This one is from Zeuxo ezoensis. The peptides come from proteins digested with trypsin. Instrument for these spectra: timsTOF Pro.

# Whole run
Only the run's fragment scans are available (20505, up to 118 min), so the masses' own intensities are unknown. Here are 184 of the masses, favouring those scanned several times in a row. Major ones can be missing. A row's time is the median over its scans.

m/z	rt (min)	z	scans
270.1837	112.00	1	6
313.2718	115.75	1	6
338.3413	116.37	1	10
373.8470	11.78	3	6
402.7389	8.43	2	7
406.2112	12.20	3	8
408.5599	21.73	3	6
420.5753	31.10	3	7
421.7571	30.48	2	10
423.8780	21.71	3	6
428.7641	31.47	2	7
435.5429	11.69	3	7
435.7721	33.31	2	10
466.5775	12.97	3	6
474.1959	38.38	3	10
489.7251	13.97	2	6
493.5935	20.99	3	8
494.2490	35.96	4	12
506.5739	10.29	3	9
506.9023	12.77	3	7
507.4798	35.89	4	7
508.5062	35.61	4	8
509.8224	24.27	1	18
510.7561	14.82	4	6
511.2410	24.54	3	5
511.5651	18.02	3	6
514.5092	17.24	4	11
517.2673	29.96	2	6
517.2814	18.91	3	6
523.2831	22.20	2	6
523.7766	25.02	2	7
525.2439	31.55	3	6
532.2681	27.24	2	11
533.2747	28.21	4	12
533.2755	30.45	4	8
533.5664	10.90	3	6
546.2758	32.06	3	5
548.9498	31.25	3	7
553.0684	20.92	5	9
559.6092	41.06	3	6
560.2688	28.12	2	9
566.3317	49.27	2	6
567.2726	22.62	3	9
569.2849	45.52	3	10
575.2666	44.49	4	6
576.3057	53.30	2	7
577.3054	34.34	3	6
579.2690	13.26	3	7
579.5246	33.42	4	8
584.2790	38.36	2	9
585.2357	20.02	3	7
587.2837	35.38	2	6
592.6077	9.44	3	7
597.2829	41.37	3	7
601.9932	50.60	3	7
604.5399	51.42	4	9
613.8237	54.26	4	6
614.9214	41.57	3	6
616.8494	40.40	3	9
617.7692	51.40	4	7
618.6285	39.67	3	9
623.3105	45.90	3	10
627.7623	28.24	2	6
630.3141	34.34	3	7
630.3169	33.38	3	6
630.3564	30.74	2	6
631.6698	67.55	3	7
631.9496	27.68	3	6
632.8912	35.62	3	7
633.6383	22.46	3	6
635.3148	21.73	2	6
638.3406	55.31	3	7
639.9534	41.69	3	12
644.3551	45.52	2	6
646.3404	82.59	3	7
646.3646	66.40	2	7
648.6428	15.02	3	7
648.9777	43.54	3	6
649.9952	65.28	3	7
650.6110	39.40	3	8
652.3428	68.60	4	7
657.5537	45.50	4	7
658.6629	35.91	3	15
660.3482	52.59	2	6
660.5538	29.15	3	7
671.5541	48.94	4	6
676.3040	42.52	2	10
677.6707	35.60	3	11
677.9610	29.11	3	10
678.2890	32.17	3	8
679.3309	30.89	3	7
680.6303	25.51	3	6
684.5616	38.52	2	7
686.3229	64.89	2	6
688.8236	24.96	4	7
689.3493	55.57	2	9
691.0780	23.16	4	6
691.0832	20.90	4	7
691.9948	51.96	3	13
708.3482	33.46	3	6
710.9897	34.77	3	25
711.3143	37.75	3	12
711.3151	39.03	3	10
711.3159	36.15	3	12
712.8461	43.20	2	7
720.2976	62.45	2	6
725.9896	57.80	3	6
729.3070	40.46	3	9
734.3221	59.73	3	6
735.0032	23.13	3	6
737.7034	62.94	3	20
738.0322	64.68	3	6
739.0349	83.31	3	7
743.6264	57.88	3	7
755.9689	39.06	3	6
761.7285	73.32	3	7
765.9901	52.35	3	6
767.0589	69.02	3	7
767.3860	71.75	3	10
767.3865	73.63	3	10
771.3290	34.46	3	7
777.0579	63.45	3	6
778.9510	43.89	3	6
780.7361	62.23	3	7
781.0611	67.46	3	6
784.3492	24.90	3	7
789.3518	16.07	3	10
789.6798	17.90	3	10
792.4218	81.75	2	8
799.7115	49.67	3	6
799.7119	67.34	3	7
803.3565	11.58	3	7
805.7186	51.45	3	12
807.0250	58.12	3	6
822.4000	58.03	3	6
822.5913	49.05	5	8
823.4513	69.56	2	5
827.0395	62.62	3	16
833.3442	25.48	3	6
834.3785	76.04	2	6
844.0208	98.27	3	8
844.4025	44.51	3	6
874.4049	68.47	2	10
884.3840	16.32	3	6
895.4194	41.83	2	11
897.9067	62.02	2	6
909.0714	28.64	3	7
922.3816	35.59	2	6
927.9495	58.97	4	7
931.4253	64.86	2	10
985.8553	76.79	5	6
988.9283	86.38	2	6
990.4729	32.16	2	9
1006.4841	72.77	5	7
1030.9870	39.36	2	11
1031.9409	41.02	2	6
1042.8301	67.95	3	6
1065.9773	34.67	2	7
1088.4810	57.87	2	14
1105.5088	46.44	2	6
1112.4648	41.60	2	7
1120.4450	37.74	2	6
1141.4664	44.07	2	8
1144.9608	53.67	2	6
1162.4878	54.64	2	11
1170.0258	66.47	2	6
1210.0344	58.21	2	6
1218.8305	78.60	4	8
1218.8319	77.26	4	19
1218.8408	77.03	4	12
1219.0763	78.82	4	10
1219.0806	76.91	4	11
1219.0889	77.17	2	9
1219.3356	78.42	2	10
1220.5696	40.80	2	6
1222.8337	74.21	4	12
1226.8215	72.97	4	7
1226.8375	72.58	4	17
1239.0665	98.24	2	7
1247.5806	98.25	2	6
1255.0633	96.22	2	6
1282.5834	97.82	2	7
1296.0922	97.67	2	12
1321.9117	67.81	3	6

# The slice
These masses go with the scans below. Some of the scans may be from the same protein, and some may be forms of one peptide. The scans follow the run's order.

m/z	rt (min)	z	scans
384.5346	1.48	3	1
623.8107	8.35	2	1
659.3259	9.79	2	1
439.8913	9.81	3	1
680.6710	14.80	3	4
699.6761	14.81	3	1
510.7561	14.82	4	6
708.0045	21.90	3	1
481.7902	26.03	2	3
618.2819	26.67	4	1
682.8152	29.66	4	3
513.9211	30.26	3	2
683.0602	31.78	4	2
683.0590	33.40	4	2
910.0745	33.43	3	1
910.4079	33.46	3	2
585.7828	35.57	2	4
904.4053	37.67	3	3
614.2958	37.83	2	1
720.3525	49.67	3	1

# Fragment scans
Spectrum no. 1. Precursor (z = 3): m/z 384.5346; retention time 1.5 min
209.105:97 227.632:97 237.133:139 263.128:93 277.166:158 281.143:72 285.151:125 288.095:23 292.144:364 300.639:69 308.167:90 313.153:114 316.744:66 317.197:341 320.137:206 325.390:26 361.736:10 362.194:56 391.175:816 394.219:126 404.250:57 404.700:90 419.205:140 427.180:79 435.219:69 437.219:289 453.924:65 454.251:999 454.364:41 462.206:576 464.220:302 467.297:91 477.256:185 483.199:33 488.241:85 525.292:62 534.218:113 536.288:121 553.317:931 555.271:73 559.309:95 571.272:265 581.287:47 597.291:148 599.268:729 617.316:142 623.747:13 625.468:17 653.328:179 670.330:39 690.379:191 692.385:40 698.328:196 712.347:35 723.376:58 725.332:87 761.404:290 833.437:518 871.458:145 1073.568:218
Putative IDs:
#1 [Gln->pyro-Glu]-QAHAAHVHAAR (0.98)
From: Fibroin 2A (A0A8K1SRZ6, Zeuxo ezoensis)
Ions assigned:
- 454.251: y4
- 553.317: y5
- 391.175: b4
- 599.268: b6
- 462.206: b5
- 292.144: a3
- 317.197: y3
- 761.404: y7
- 437.219: y4-NH3
- 571.272: a6
- 320.137: b3
- 698.328: b7
- 690.379: y6
- 277.166: y5 2+
- 237.133: int(HV)
- 536.288: y5-NH3
- 227.632: y4 2+
- 209.105: int(AH)

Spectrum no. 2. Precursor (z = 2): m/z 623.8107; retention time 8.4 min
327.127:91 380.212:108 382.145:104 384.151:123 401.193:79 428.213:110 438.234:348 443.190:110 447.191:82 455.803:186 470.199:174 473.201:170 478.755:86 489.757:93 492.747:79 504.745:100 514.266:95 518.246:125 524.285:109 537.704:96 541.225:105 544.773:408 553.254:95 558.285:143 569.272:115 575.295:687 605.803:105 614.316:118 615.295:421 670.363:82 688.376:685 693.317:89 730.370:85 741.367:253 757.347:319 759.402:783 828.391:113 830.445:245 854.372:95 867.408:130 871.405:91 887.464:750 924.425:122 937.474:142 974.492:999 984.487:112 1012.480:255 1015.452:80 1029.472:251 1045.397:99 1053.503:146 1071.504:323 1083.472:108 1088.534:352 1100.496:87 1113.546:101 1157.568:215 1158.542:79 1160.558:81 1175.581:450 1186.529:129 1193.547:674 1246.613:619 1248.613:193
Putative IDs:
#1 ASNSGAALHGYAK (0.99)
From: Fibroin 2A (A0A8K1SRZ6, Zeuxo ezoensis)
Ions assigned:
- 974.492: y10
- 759.402: y7
- 887.464: y9
- 575.295: y5
- 688.376: y6
- 1246.613: p
- 1175.581: y12
- 615.295: p-NH3 2+
- 544.773: y11 2+
- 1088.534: y11
- 438.234: y4
- 1071.504: y11-NH3
- 1029.472: b11
- 830.445: y8
- 1157.568: y12-H2O
- 470.199: b6-H2O
- 1083.472: b12-NH3
- 380.212: y7 2+
- 541.225: b7-H2O
- 1100.496: b12
- 478.755: y10-H2O 2+
- 1158.542: y12-NH3

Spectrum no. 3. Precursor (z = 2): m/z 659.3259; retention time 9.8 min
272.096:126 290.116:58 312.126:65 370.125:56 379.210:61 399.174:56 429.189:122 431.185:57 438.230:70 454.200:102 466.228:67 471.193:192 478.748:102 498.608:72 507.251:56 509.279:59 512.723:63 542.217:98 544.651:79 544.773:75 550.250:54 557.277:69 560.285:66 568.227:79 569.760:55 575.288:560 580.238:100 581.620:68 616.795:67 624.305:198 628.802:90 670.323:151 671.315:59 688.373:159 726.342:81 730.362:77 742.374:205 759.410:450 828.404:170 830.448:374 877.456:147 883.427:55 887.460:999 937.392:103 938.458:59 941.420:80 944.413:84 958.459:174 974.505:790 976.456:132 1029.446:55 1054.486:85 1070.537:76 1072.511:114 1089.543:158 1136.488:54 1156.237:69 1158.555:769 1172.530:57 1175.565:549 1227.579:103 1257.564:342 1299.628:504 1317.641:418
Against scan 2, this peptide measures about 71.03 Da heavier. Recurring here: scan 2's y5, y6, y7, y8, y9, y10, y11 2+ and y12.
Putative IDs:
#1 AASNSGAALHGYAK (0.99)
From: Fibroin 2A (A0A8K1SRZ6, Zeuxo ezoensis)
Ions assigned:
- 887.460: y9
- 974.505: y10
- 1158.555: y12-NH3
- 575.288: y5
- 1175.565: y12
- 759.410: y7
- 1317.641: p
- 830.448: y8
- 742.374: y7-NH3
- 688.373: y6
- 478.748: y10-H2O 2+
- 542.217: b7-NH3
- 726.342: b9-NH3
- 1070.537: y11-H2O
- 544.773: y11 2+
- 438.230: y4
- 431.185: b5

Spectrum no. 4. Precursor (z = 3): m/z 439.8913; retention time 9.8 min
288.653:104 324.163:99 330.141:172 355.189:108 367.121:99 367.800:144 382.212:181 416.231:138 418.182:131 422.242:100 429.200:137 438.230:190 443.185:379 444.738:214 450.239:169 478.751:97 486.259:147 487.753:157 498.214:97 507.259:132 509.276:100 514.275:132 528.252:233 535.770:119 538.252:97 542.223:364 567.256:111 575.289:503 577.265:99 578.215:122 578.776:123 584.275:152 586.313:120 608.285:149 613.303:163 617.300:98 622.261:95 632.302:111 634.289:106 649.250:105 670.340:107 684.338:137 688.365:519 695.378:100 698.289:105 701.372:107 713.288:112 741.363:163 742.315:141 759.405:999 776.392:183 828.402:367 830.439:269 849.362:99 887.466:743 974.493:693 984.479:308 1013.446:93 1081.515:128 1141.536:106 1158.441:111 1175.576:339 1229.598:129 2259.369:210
Same neutral mass as scan 3, in a different charge state and at about the same time. Recurring here: scan 3's y4, y5, y6, y7, y8, y9, y10 and y12.
Putative IDs:
#1 AASNSGAALHGYAK (0.99)
From: Fibroin 2A (A0A8K1SRZ6, Zeuxo ezoensis)
Ions assigned:
- 759.405: y7
- 887.466: y9
- 974.493: y10
- 688.365: y6
- 575.289: y5
- 542.223: b7-NH3
- 1175.576: y12
- 830.439: y8
- 438.230: y4
- 487.753: y10 2+
- 1229.598: y13-NH3
- 535.770: y11-H2O 2+
- 577.265: b13-H2O 2+
- 478.751: y10-H2O 2+

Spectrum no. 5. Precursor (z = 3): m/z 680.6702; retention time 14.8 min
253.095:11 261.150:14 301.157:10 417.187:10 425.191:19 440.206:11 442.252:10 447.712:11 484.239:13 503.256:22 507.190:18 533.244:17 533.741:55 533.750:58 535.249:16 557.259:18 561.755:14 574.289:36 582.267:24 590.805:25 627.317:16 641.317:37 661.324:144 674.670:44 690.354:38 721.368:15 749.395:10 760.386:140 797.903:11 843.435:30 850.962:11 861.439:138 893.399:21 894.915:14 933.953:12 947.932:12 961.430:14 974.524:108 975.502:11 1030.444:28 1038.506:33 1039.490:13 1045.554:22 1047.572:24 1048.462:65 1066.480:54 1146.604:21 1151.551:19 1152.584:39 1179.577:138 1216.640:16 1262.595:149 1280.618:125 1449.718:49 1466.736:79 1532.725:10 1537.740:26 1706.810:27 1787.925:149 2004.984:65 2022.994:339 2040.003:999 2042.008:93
Putative IDs:
#1 DHSNKPQSTAITVSAGQGNK (0.99)
From: Fibroin 2A (A0A8K1SRZ6, Zeuxo ezoensis)
Ions assigned:
- 2040.003: p
- 1262.595: b12-H2O
- 1787.925: y18
- 661.324: y7
- 760.386: y8
- 1179.577: b11
- 861.439: y9
- 1280.618: b12
- 974.524: y10
- 1466.736: b14
- 1048.462: b10-H2O
- 533.750: b10 2+
- 1066.480: b10
- 1449.718: b14-NH3
- 674.670: p-H2O 3+
- 690.354: b13 2+
- 574.289: y6
- 843.435: y9-H2O
- 1537.740: b15
- 582.267: b5
- 503.256: y5
- 1045.554: y11
- 1146.604: y12
- 557.259: y6-NH3
- 1216.640: y13-NH3
- 721.368: y15-NH3 2+
- 447.712: b8 2+
- 797.903: b16 2+
- 253.095: b2
- 850.962: y17 2+

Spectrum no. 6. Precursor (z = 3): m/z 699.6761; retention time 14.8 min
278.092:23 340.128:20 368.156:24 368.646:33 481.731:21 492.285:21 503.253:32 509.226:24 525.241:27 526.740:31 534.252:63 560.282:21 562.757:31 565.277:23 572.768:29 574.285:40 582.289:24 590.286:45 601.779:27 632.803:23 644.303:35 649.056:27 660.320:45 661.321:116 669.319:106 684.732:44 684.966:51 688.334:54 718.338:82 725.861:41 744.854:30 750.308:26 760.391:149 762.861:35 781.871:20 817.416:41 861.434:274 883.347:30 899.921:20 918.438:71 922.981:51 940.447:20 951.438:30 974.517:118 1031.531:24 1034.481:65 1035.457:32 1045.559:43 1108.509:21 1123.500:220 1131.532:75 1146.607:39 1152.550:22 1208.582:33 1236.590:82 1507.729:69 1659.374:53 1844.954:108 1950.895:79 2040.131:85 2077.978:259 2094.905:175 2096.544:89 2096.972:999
Putative IDs:
#1 DHSNK[Carbamidomethyl]PQSTAITVSAGQGNK (0.30)
#2 [Carbamidomethyl]-DHSNKPQSTAITVSAGQGNK (0.25)
#3 DH[Carbamidomethyl]SNKPQSTAITVSAGQGNK (0.10)
Localization is not certain.
From: Fibroin 2A (A0A8K1SRZ6, Zeuxo ezoensis), if the peptide is right
Ions assigned, taking the likeliest candidate:
- 861.434: y9
- 1123.500: b10
- 760.391: y8
- 974.517: y10
- 661.321: y7
- 1844.954: y18
- 669.319: b12 2+
- 1236.590: b11
- 718.338: b6-H2O
- 1950.895: b19
- 1034.481: b9-H2O
- 922.981: y18 2+
- 660.320: b12-H2O 2+
- 1045.559: y11
- 817.416: b16-H2O 2+
- 574.285: y6
- 1146.607: y12
- 644.303: y7-NH3
- 1035.457: b9-NH3
- 503.253: y5
- 526.740: b9 2+
- 951.438: b8
- 340.128: b3

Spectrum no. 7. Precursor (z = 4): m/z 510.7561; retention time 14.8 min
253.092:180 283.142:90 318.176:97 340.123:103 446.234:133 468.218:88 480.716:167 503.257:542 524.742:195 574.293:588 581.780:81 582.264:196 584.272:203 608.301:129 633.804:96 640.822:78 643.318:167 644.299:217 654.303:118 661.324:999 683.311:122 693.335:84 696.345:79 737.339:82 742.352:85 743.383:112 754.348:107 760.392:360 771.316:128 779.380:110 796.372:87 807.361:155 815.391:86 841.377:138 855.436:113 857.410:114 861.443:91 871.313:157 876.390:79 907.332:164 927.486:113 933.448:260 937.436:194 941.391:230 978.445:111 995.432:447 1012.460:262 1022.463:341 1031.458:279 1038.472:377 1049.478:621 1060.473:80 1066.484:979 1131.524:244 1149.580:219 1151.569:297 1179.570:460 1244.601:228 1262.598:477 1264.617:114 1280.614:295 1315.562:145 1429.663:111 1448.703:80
The same neutral mass as scan 5, in a different charge state and at about the same time. The peaks in common include that scan's b10, b11, b12, y5, y6, y7, y8 and y9.
Putative IDs:
#1 DHSNKPQSTAITVSAGQGNK (0.99)
From: Fibroin 2A (A0A8K1SRZ6, Zeuxo ezoensis)
Ions assigned:
- 661.324: y7
- 1066.484: b10
- 1049.478: b10-NH3
- 574.293: y6
- 503.257: y5
- 1262.598: b12-H2O
- 1179.570: b11
- 760.392: y8
- 1151.569: a11
- 1280.614: b12
- 644.299: y7-NH3
- 582.264: b5
- 524.742: b10-H2O 2+
- 253.092: b2
- 643.318: y7-H2O
- 807.361: b7
- 446.234: y4
- 779.380: a7
- 340.123: b3
- 318.176: y3
- 861.443: y9
- 581.780: b11-NH3 2+
- 1448.703: b14-H2O
- 876.390: b8-H2O
- 640.822: b12 2+

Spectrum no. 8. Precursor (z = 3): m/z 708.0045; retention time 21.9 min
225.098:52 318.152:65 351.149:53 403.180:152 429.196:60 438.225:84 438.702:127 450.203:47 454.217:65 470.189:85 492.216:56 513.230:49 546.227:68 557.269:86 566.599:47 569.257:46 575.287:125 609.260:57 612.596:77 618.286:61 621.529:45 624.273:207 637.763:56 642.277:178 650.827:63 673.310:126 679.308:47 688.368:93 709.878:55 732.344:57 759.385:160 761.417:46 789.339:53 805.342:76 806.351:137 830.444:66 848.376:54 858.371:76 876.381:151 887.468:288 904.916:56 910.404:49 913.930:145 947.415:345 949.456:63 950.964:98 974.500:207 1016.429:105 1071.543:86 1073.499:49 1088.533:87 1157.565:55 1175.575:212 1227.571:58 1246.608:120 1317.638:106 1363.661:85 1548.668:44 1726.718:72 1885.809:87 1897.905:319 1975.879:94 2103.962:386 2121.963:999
Compared with scan 4, this peptide measures about 804.34 Da heavier. Shared peaks include scan 4's y4, y5, y6, y8, y9, y10 and y12.
Putative IDs:
#1 SHASSATYAASNSGAALHGYAK (0.99)
From: Fibroin 2A (A0A8K1SRZ6, Zeuxo ezoensis)
Ions assigned:
- 947.415: b10
- 1897.905: y20
- 887.468: y9
- 1175.575: y12
- 974.500: y10
- 624.273: b7-H2O
- 642.277: b7
- 403.180: b8 2+
- 876.381: b9
- 913.930: y19 2+
- 438.702: b9 2+
- 575.287: y5
- 1246.608: y13
- 1317.638: y14
- 1016.429: b11-H2O
- 1975.879: b21
- 688.368: y6
- 1088.533: y11
- 470.189: b5
- 438.225: y4
- 858.371: b9-H2O
- 805.342: b8
- 830.444: y8
- 650.827: y14-NH3 2+
- 949.456: y20 2+
- 609.260: b13-H2O 2+
- 732.344: y15-NH3 2+
- 904.916: y19-H2O 2+
- 637.763: b14-H2O 2+
- 1157.565: y12-H2O
- 225.098: b2

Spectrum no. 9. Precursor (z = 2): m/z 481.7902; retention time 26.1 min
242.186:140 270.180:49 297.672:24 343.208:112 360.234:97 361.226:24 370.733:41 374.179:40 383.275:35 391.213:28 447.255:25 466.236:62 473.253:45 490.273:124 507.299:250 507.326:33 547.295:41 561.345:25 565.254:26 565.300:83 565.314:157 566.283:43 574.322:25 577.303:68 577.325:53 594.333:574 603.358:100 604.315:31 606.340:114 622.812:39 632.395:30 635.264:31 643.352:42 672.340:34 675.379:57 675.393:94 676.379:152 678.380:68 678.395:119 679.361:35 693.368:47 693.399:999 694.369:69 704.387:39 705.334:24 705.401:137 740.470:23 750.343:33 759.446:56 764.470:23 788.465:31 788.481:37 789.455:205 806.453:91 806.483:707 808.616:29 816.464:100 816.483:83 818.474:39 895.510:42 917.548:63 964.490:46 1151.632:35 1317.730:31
Putative IDs:
#1 [Carbamidomethyl]-VLVSFRGK (0.85)
From: Fibroin 2A (A0A8K1SRZ6, Zeuxo ezoensis)
Ions assigned:
- 693.399: y6
- 806.483: y7
- 594.333: y5
- 507.299: y4
- 789.455: y7-NH3
- 676.379: y6-NH3
- 242.186: a2
- 490.273: y4-NH3
- 343.208: y3-NH3
- 816.464: b7
- 360.234: y3
- 675.393: y6-H2O
- 577.303: y5-NH3
- 759.446: b6
- 270.180: b2
- 788.481: y7-H2O
- 447.255: int(LVSF)
- 297.672: y5 2+

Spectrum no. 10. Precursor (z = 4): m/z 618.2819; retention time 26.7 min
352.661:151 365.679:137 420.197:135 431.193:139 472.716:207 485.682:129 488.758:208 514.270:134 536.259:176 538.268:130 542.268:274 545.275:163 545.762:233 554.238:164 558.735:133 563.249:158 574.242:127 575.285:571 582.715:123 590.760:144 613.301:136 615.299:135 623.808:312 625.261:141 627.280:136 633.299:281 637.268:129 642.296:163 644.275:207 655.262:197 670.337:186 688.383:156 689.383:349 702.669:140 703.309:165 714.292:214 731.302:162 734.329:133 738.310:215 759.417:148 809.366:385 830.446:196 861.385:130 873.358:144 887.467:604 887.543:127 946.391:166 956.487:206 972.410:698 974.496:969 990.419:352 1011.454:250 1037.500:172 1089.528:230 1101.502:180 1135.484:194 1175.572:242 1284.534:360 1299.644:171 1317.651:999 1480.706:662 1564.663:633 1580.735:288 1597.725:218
Against scan 8, the neutral mass is about 348.11 Da heavier. The peaks in common include that scan's y5, y8, y9, y10, y12 and y14.
Putative IDs:
#1 YANSHASSATYAASNSGAALHGYAK (0.99)
From: Fibroin 2A (A0A8K1SRZ6, Zeuxo ezoensis)
Ions assigned:
- 1317.651: y14
- 974.496: y10
- 972.410: b10-H2O
- 1480.706: y15
- 887.467: y9
- 575.285: y5
- 990.419: b10
- 623.808: y13 2+
- 633.299: y20 3+
- 1175.572: y12
- 644.275: b6
- 956.487: y10-H2O
- 830.446: y8
- 1135.484: b11-H2O
- 536.259: y11-NH3 2+
- 1299.644: y14-H2O
- 703.309: a7
- 731.302: b7
- 759.417: y7
- 615.299: y13-NH3 2+

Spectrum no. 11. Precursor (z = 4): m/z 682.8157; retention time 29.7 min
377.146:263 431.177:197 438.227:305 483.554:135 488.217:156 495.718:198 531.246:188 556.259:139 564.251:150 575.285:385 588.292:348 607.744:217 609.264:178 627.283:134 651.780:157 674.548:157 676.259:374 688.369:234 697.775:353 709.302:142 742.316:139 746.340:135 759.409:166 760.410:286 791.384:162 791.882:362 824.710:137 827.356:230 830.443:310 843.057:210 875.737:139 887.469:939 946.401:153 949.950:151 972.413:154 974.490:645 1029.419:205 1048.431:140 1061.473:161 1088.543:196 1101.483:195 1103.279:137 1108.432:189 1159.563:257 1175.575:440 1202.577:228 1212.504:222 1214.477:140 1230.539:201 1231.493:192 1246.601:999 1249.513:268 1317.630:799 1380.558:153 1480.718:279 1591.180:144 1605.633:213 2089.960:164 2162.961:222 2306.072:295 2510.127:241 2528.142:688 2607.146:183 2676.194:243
Compared with scan 10, the neutral mass is about 258.14 Da heavier. The peaks in common include that scan's y5, y7, y8, y9, y10, y12, y14 and y15.
Putative IDs:
#1 SNGYANSHASSATYAASNSGAALHGYAK (0.99)
From: Fibroin 2A (A0A8K1SRZ6, Zeuxo ezoensis)
Ions assigned:
- 1246.601: y13
- 887.469: y9
- 1317.630: y14
- 974.490: y10
- 1175.575: y12
- 575.285: y5
- 676.259: b7-H2O
- 697.775: b14-NH3 2+
- 588.292: y12 2+
- 830.443: y8
- 438.227: y4
- 1480.718: y15
- 2510.127: y26-NH3
- 688.369: y6
- 843.057: y26 3+
- 1088.543: y11
- 1231.493: b13-NH3
- 759.409: y7
- 791.384: y16 2+
- 1061.473: y22 2+

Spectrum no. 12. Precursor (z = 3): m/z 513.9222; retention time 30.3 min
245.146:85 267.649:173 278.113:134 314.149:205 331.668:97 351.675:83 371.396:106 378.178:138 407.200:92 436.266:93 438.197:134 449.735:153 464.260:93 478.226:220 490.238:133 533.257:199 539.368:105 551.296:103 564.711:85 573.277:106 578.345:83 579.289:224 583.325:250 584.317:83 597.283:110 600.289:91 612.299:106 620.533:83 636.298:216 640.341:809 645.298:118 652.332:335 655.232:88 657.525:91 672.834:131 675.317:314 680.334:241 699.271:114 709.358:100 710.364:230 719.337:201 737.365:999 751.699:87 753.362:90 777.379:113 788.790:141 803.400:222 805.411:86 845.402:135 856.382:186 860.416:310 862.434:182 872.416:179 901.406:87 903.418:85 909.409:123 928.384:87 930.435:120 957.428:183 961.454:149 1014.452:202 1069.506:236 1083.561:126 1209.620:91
Putative IDs:
#1 SRYATTGYGGLVHGT (0.99)
From: Fibroin 2A (A0A8K1SRZ6, Zeuxo ezoensis)
Ions assigned:
- 737.365: b7
- 640.341: y7
- 860.416: y9
- 583.325: y6
- 680.334: b6
- 579.289: b5
- 803.400: y8
- 314.149: y3
- 1014.452: b10
- 719.337: b7-H2O
- 957.428: b9
- 278.113: int(GYG)
- 551.296: a5
- 709.358: a7
- 331.668: b6-H2O 2+
- 407.200: b3

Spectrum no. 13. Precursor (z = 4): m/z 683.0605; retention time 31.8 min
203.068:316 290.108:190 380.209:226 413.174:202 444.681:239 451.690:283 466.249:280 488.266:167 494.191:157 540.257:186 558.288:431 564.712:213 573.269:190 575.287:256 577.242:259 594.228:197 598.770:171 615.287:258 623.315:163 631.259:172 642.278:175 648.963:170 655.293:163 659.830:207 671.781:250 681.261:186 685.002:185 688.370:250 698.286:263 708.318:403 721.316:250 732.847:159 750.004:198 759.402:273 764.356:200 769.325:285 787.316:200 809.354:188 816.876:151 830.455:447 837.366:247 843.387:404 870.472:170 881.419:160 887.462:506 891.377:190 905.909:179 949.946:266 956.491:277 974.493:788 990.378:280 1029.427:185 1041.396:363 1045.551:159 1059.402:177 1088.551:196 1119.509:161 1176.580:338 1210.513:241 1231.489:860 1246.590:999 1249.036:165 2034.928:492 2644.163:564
Compared with scan 11, the neutral mass is about 0.98 Da heavier. Shared peaks include that scan's y5, y6, y7, y8, y9, y10, y11 and y13.
Putative IDs:
#1 SN[Deamidated]GYANSHASSATYAASNSGAALHGYAK (0.85)
From: Fibroin 2A (A0A8K1SRZ6, Zeuxo ezoensis)
Ions assigned:
- 1246.590: y13
- 1231.489: b13-H2O
- 974.493: y10
- 887.462: y9
- 2034.928: y21
- 830.455: y8
- 203.068: b2
- 769.325: b16-NH3 2+
- 990.378: b10
- 956.491: y10-H2O
- 759.402: y7
- 698.286: b14-NH3 2+
- 615.287: y13-NH3 2+
- 575.287: y5
- 688.370: y6
- 380.209: y7 2+
- 1088.551: y11
- 1059.402: b11-H2O
- 494.191: b5

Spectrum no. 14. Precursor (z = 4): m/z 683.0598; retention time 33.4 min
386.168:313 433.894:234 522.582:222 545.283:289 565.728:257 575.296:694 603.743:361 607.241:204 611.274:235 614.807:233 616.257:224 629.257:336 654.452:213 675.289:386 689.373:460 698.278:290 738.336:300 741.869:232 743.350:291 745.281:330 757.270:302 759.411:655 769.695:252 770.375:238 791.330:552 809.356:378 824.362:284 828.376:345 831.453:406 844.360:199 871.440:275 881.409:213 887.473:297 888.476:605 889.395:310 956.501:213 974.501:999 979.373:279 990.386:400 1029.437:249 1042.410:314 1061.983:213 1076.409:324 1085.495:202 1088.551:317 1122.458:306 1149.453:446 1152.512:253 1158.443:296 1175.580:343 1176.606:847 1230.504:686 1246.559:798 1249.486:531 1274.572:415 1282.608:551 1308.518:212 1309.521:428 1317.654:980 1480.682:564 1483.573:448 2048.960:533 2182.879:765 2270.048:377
Same precursor as scan 13, but 2 min later. Shared peaks include that scan's b10, y5, y7, y9, y10 and y11.
Putative IDs:
#1 SN[Deamidated]GYANSHASSATYAASNSGAALHGYAK (0.50)
#2 SNGYANSHASSATYAASNSGAALHGYAK as its M+1 isotope (0.20)
#3 SNGYAN[Deamidated]SHASSATYAASNSGAALHGYAK (0.05)
From: Fibroin 2A (A0A8K1SRZ6, Zeuxo ezoensis), if the peptide is right
Ions assigned, taking the likeliest candidate:
- 974.501: y10
- 1317.654: y14
- 575.296: y5
- 759.411: y7
- 1249.486: b13
- 990.386: b10
- 1175.580: y12
- 1088.551: y11
- 887.473: y9
- 698.278: b14-NH3 2+
- 565.728: b12-H2O 2+
- 769.695: y24 3+
- 614.807: y13-H2O 2+
- 616.257: b13-H2O 2+
- 881.409: y27 3+
- 956.501: y10-H2O

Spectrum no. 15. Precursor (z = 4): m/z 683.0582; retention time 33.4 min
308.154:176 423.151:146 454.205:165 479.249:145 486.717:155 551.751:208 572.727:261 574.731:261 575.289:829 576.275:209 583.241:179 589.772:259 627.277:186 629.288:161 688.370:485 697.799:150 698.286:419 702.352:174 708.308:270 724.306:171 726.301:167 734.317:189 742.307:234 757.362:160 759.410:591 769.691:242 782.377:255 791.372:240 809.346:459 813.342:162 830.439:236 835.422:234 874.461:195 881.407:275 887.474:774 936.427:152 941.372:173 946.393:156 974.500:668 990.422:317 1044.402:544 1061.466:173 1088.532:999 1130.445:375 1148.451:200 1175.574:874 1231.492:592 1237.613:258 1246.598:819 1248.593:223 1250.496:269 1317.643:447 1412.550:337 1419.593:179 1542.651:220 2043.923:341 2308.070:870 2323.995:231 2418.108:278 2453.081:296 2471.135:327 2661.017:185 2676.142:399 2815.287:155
Same precursor as scan 13, but 2 min later. Shared peaks include scan 13's y5, y6, y7, y8, y9, y10, y11 and y13.
Putative IDs:
#1 SN[Deamidated]GYANSHASSATYAASNSGAALHGYAK (0.85)
From: Fibroin 2A (A0A8K1SRZ6, Zeuxo ezoensis)
Ions assigned:
- 1088.532: y11
- 1175.574: y12
- 575.289: y5
- 1246.598: y13
- 887.474: y9
- 974.500: y10
- 1231.492: b13-H2O
- 759.410: y7
- 688.370: y6
- 1317.643: y14
- 698.286: b14-NH3 2+
- 1130.445: b12-H2O
- 1412.550: b14
- 2453.081: y25-NH3
- 881.407: y27 3+
- 574.731: b12 2+
- 782.377: y16-H2O 2+
- 769.691: y24 3+
- 791.372: y16 2+
- 830.439: y8
- 742.307: b15 2+
- 1148.451: b12
- 941.372: b20-H2O 2+
- 423.151: b4
- 479.249: y10-NH3 2+

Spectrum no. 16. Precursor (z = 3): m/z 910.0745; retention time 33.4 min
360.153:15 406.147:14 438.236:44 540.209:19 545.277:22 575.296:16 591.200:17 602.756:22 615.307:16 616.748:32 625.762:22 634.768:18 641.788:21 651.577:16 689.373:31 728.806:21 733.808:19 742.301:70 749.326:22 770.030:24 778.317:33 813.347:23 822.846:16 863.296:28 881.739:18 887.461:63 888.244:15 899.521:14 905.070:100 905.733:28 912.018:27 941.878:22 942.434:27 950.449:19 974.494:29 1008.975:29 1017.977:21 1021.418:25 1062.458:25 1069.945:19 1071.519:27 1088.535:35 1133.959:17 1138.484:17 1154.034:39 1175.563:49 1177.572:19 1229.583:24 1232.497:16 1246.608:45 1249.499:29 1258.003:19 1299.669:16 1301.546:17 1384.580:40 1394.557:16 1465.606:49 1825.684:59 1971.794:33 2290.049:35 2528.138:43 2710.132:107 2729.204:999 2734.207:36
The same neutral mass as scan 11, at another charge, but 4 min later. Recurring here: that scan's y4, y5, y9, y10, y11, y12 and y13.
Putative IDs:
#1 SNGYANSHASSATYAASNSGAALHGYAK (0.90)
From: Fibroin 2A (A0A8K1SRZ6, Zeuxo ezoensis)
Ions assigned:
- 887.461: y9
- 1175.563: y12
- 1465.606: b15-NH3
- 1246.608: y13
- 438.236: y4
- 1154.034: y24 2+
- 2290.049: y24-NH3
- 1088.535: y11
- 974.494: y10
- 1008.975: y21-H2O 2+
- 1071.519: y11-NH3
- 1229.583: y13-NH3
- 1017.977: y21 2+
- 1394.557: b14-NH3
- 615.307: y13-NH3 2+
- 575.296: y5

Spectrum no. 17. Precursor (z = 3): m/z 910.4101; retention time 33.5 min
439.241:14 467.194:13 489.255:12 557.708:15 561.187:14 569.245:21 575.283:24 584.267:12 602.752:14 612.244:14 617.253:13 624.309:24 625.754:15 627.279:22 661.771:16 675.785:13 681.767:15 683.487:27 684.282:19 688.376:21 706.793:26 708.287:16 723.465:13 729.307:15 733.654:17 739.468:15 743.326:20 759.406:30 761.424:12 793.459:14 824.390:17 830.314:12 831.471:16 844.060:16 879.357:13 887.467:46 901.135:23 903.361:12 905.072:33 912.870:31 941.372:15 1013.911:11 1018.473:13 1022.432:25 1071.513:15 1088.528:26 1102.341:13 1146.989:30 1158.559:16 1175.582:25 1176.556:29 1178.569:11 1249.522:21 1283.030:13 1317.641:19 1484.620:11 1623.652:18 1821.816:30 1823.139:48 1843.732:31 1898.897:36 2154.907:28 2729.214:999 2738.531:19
Putative IDs:
#1 SN[Deamidated]GYANSHASSATYAASNSGAALHGYAK (0.40)
#2 SNGYAN[Deamidated]SHASSATYAASNSGAALHGYAK (0.10)
Localization is not certain.
From: Fibroin 2A (A0A8K1SRZ6, Zeuxo ezoensis), if the peptide is right
Ions assigned, taking the likeliest candidate:
- 2729.214: p
- 887.467: y9
- 912.870: b19-H2O 2+
- 759.406: y7
- 2154.907: b23
- 706.793: b14 2+
- 1088.528: y11
- 1175.582: y12
- 575.283: y5
- 688.376: y6
- 1249.522: b13
- 1317.641: y14
- 1623.652: b17-H2O
- 1158.559: y12-NH3
- 941.372: b20-H2O 2+
- 1071.513: y11-NH3
- 1283.030: b27-H2O 2+
- 903.361: b9

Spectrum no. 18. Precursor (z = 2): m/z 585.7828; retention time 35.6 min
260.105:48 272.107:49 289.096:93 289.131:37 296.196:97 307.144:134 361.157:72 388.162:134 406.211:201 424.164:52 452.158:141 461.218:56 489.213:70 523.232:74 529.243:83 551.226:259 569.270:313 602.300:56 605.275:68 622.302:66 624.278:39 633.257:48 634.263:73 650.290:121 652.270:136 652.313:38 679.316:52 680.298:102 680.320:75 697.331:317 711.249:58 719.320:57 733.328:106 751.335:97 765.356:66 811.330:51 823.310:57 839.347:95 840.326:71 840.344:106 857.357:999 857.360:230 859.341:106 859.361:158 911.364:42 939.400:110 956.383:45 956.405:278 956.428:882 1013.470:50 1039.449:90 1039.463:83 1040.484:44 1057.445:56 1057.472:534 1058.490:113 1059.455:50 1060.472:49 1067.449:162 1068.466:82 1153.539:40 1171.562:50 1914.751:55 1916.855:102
Putative IDs:
#1 ITVC[Carbamidomethyl]QYVC[Carbamidomethyl]K (0.99)
From: Fibroin 2A (A0A8K1SRZ6, Zeuxo ezoensis)
Ions assigned:
- 956.428: y7
- 1057.472: y8
- 697.331: y5
- 569.270: y4
- 551.226: int(VC[Carbamidomethyl]QY)
- 857.360: y6
- 406.211: y3
- 452.158: int(C[Carbamidomethyl]QY)
- 307.144: y2
- 388.162: int(VC[Carbamidomethyl]Q)
- 939.400: y7-NH3
- 840.344: y6-NH3
- 680.298: y5-NH3
- 296.196: b3-H2O
- 289.096: int(C[Carbamidomethyl]Q)
- 1039.463: y8-H2O
- 529.243: y8 2+
- 489.213: int(TVC[Carbamidomethyl]Q)
- 765.356: b6
- 602.300: b5
- 260.105: int(VC[Carbamidomethyl])
- 289.131: y2-H2O

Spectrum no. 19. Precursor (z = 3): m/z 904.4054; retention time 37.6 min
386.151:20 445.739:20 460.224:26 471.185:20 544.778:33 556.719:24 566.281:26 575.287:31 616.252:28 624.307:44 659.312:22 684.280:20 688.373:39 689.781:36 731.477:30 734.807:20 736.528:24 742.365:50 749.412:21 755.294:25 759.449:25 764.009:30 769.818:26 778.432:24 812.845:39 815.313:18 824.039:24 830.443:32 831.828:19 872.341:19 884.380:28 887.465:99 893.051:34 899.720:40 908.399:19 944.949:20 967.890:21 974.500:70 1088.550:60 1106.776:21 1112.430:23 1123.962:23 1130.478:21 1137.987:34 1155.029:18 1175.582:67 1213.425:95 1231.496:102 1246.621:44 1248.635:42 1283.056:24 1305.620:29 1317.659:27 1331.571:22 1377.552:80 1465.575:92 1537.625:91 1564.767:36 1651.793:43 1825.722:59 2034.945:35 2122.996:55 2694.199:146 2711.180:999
Putative IDs:
#1 SNGYAN[Ammonia-loss]SHASSATYAASNSGAALHGYAK (0.20)
#2 SN[Ammonia-loss]GYANSHASSATYAASNSGAALHGYAK (0.20)
Localization is not certain.
From: Fibroin 2A (A0A8K1SRZ6, Zeuxo ezoensis), if the peptide is right
Ions assigned, taking the likeliest candidate:
- 1231.496: b13
- 887.465: y9
- 1465.575: b15
- 1377.552: b14-NH3
- 974.500: y10
- 1175.582: y12
- 1088.550: y11
- 1246.621: y13
- 688.373: y6
- 1564.767: y16-NH3
- 2034.945: y21
- 544.778: y11 2+
- 830.443: y8
- 575.287: y5
- 616.252: b13 2+
- 1317.659: y14
- 1283.056: b27 2+
- 556.719: b12-H2O 2+
- 1112.430: b12-H2O
- 967.890: b21-H2O 2+

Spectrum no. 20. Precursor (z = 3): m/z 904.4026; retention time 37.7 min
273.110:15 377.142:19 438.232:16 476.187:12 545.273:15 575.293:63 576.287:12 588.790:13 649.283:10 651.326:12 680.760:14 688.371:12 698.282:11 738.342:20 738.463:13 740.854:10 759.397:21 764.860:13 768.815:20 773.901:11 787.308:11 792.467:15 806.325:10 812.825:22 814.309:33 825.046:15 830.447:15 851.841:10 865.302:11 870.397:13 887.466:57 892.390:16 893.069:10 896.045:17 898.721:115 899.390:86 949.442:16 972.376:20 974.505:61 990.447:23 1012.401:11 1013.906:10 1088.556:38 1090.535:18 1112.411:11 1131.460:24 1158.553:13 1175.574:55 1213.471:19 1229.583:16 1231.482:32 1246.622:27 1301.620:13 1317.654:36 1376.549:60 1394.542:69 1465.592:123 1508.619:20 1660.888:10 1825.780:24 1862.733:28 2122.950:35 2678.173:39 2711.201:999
Putative IDs:
#1 SNGYAN[Ammonia-loss]SHASSATYAASNSGAALHGYAK (0.20)
#2 SN[Ammonia-loss]GYANSHASSATYAASNSGAALHGYAK (0.20)
Localization is not certain.
From: Fibroin 2A (A0A8K1SRZ6, Zeuxo ezoensis), if the peptide is right
Ions assigned, taking the likeliest candidate:
- 2711.201: p
- 1465.592: b15
- 898.721: p-NH3 3+
- 1394.542: b14
- 575.293: y5
- 974.505: y10
- 1376.549: b14-H2O
- 887.466: y9
- 1175.574: y12
- 1088.556: y11
- 1317.654: y14
- 814.309: b8
- 1231.482: b13
- 1246.622: y13
- 759.397: y7
- 972.376: b10
- 768.815: b16 2+
- 1213.471: b13-H2O
- 949.442: y20 2+
- 1229.583: y13-NH3
- 438.232: y4
- 830.447: y8
- 1158.553: y12-NH3
- 688.371: y6
- 476.187: b5-NH3
- 1012.401: b22 2+
- 1112.411: b12-H2O
- 740.854: y15 2+

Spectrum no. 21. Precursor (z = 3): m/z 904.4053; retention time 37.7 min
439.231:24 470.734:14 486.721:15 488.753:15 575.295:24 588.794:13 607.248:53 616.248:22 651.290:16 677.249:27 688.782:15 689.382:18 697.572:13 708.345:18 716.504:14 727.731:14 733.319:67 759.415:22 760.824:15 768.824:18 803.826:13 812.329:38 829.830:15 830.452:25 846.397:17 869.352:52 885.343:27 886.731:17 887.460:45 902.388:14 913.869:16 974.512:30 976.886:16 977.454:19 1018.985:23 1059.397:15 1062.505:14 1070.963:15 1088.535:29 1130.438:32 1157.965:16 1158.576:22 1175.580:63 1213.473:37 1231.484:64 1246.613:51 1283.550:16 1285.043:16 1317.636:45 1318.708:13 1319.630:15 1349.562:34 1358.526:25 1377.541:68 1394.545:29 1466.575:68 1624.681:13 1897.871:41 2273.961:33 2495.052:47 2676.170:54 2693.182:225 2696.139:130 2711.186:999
Putative IDs:
#1 SN[Ammonia-loss]GYANSHASSATYAASNSGAALHGYAK (0.30)
#2 SNGYAN[Ammonia-loss]SHASSATYAASNSGAALHGYAK (0.30)
Localization is not certain.
From: Fibroin 2A (A0A8K1SRZ6, Zeuxo ezoensis), if the peptide is right
Ions assigned, taking the likeliest candidate:
- 2711.186: p
- 1377.541: b14-NH3
- 1231.484: b13
- 1175.580: y12
- 607.248: b13-H2O 2+
- 869.352: b18 2+
- 1246.613: y13
- 1317.636: y14
- 887.460: y9
- 1897.871: y20
- 812.329: b17 2+
- 1213.473: b13-H2O
- 2273.961: b24
- 1130.438: b12
- 974.512: y10
- 1088.535: y11
- 1394.545: b14
- 677.249: b7
- 885.343: b9
- 830.452: y8
- 575.295: y5
- 759.415: y7
- 1158.576: y12-NH3
- 616.248: b13 2+
- 768.824: b16 2+
- 976.886: b21 2+
- 688.782: b14-H2O 2+
- 1059.397: b11
- 803.826: b17-NH3 2+

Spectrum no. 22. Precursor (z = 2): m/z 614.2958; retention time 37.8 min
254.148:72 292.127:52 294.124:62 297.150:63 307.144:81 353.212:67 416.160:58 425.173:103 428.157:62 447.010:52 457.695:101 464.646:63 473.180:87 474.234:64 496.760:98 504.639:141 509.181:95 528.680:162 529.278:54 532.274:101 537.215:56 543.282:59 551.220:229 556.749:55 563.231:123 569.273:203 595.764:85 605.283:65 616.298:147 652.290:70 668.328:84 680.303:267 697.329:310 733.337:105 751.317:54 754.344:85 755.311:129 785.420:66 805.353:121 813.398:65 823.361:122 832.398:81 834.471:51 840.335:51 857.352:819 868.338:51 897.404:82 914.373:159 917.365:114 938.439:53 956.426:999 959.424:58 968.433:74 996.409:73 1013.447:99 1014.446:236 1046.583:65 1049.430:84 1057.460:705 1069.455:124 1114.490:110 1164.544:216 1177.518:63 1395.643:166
Putative IDs: no confident match

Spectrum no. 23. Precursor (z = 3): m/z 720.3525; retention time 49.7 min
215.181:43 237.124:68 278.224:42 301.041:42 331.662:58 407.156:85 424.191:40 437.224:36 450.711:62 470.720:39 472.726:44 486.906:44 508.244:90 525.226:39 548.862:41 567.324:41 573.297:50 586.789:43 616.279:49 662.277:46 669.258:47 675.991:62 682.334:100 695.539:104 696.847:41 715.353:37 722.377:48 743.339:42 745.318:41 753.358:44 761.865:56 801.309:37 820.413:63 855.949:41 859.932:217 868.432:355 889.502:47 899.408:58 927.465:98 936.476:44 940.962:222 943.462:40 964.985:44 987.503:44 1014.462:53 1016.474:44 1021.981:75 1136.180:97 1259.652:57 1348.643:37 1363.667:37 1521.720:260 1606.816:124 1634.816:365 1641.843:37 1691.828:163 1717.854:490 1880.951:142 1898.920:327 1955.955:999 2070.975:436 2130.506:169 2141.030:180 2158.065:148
Putative IDs:
#1 SRYATTGYGGLVHGTITYGNA (0.55)
From: Fibroin 2A (A0A8K1SRZ6, Zeuxo ezoensis), if the peptide is right
Ions assigned:
- 1955.955: b19
- 1717.854: b17-H2O
- 1634.816: b16
- 868.432: b17 2+
- 1898.920: b18
- 1521.720: b15
- 940.962: b18-H2O 2+
- 859.932: b17-NH3 2+
- 1880.951: b18-H2O
- 1606.816: a16
- 682.334: b13 2+
- 508.244: y10-NH3 2+
- 407.156: y4-NH3
- 450.711: b8 2+
- 331.662: b6-H2O 2+
- 1259.652: y13
- 1014.462: b10
- 573.297: y11 2+
- 525.226: y5
- 1363.667: b13

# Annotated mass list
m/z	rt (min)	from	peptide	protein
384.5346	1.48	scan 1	[Gln->pyro-Glu]-QAHAAHVHAAR	Fibroin 2A (A0A8K1SRZ6)
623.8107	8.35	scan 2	ASNSGAALHGYAK	Fibroin 2A (A0A8K1SRZ6)
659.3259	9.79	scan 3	AASNSGAALHGYAK	Fibroin 2A (A0A8K1SRZ6)
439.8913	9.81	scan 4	AASNSGAALHGYAK	Fibroin 2A (A0A8K1SRZ6)
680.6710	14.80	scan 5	DHSNKPQSTAITVSAGQGNK	Fibroin 2A (A0A8K1SRZ6)
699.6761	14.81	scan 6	DHSNK[Carbamidomethyl]PQSTAITVSAGQGNK (only a guess)	Fibroin 2A (A0A8K1SRZ6), if the peptide is right
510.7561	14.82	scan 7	DHSNKPQSTAITVSAGQGNK	Fibroin 2A (A0A8K1SRZ6)
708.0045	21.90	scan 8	SHASSATYAASNSGAALHGYAK	Fibroin 2A (A0A8K1SRZ6)
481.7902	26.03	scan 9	[Carbamidomethyl]-VLVSFRGK	Fibroin 2A (A0A8K1SRZ6)
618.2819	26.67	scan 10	YANSHASSATYAASNSGAALHGYAK	Fibroin 2A (A0A8K1SRZ6)
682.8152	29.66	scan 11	SNGYANSHASSATYAASNSGAALHGYAK	Fibroin 2A (A0A8K1SRZ6)
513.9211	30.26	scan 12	SRYATTGYGGLVHGT	Fibroin 2A (A0A8K1SRZ6)
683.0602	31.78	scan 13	SN[Deamidated]GYANSHASSATYAASNSGAALHGYAK	Fibroin 2A (A0A8K1SRZ6)
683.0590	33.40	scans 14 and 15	SN[Deamidated]GYANSHASSATYAASNSGAALHGYAK	Fibroin 2A (A0A8K1SRZ6)
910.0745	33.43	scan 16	SNGYANSHASSATYAASNSGAALHGYAK	Fibroin 2A (A0A8K1SRZ6)
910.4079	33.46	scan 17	SN[Deamidated]GYANSHASSATYAASNSGAALHGYAK (only a guess)	Fibroin 2A (A0A8K1SRZ6), if the peptide is right
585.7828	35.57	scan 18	ITVC[Carbamidomethyl]QYVC[Carbamidomethyl]K	Fibroin 2A (A0A8K1SRZ6)
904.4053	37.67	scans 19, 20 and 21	SN[Ammonia-loss]GYANSHASSATYAASNSGAALHGYAK (only a guess)	Fibroin 2A (A0A8K1SRZ6), if the peptide is right
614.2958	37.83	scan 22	unknown	-
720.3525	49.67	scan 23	SRYATTGYGGLVHGTITYGNA (uncertain)	Fibroin 2A (A0A8K1SRZ6), if the peptide is right

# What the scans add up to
- Scans 1, 2, 3, 4, 5, 7, 8, 9, 10, 11, 12, 13, 15, 16 and 18: 10 peptides of Fibroin 2A (A0A8K1SRZ6, Zeuxo ezoensis). These scans cover residues 47-83, 94-108, 148-158 and 246-273 of its 1909 residues. Scans 6, 14, 17, 19, 20, 21 and 23 may belong here too.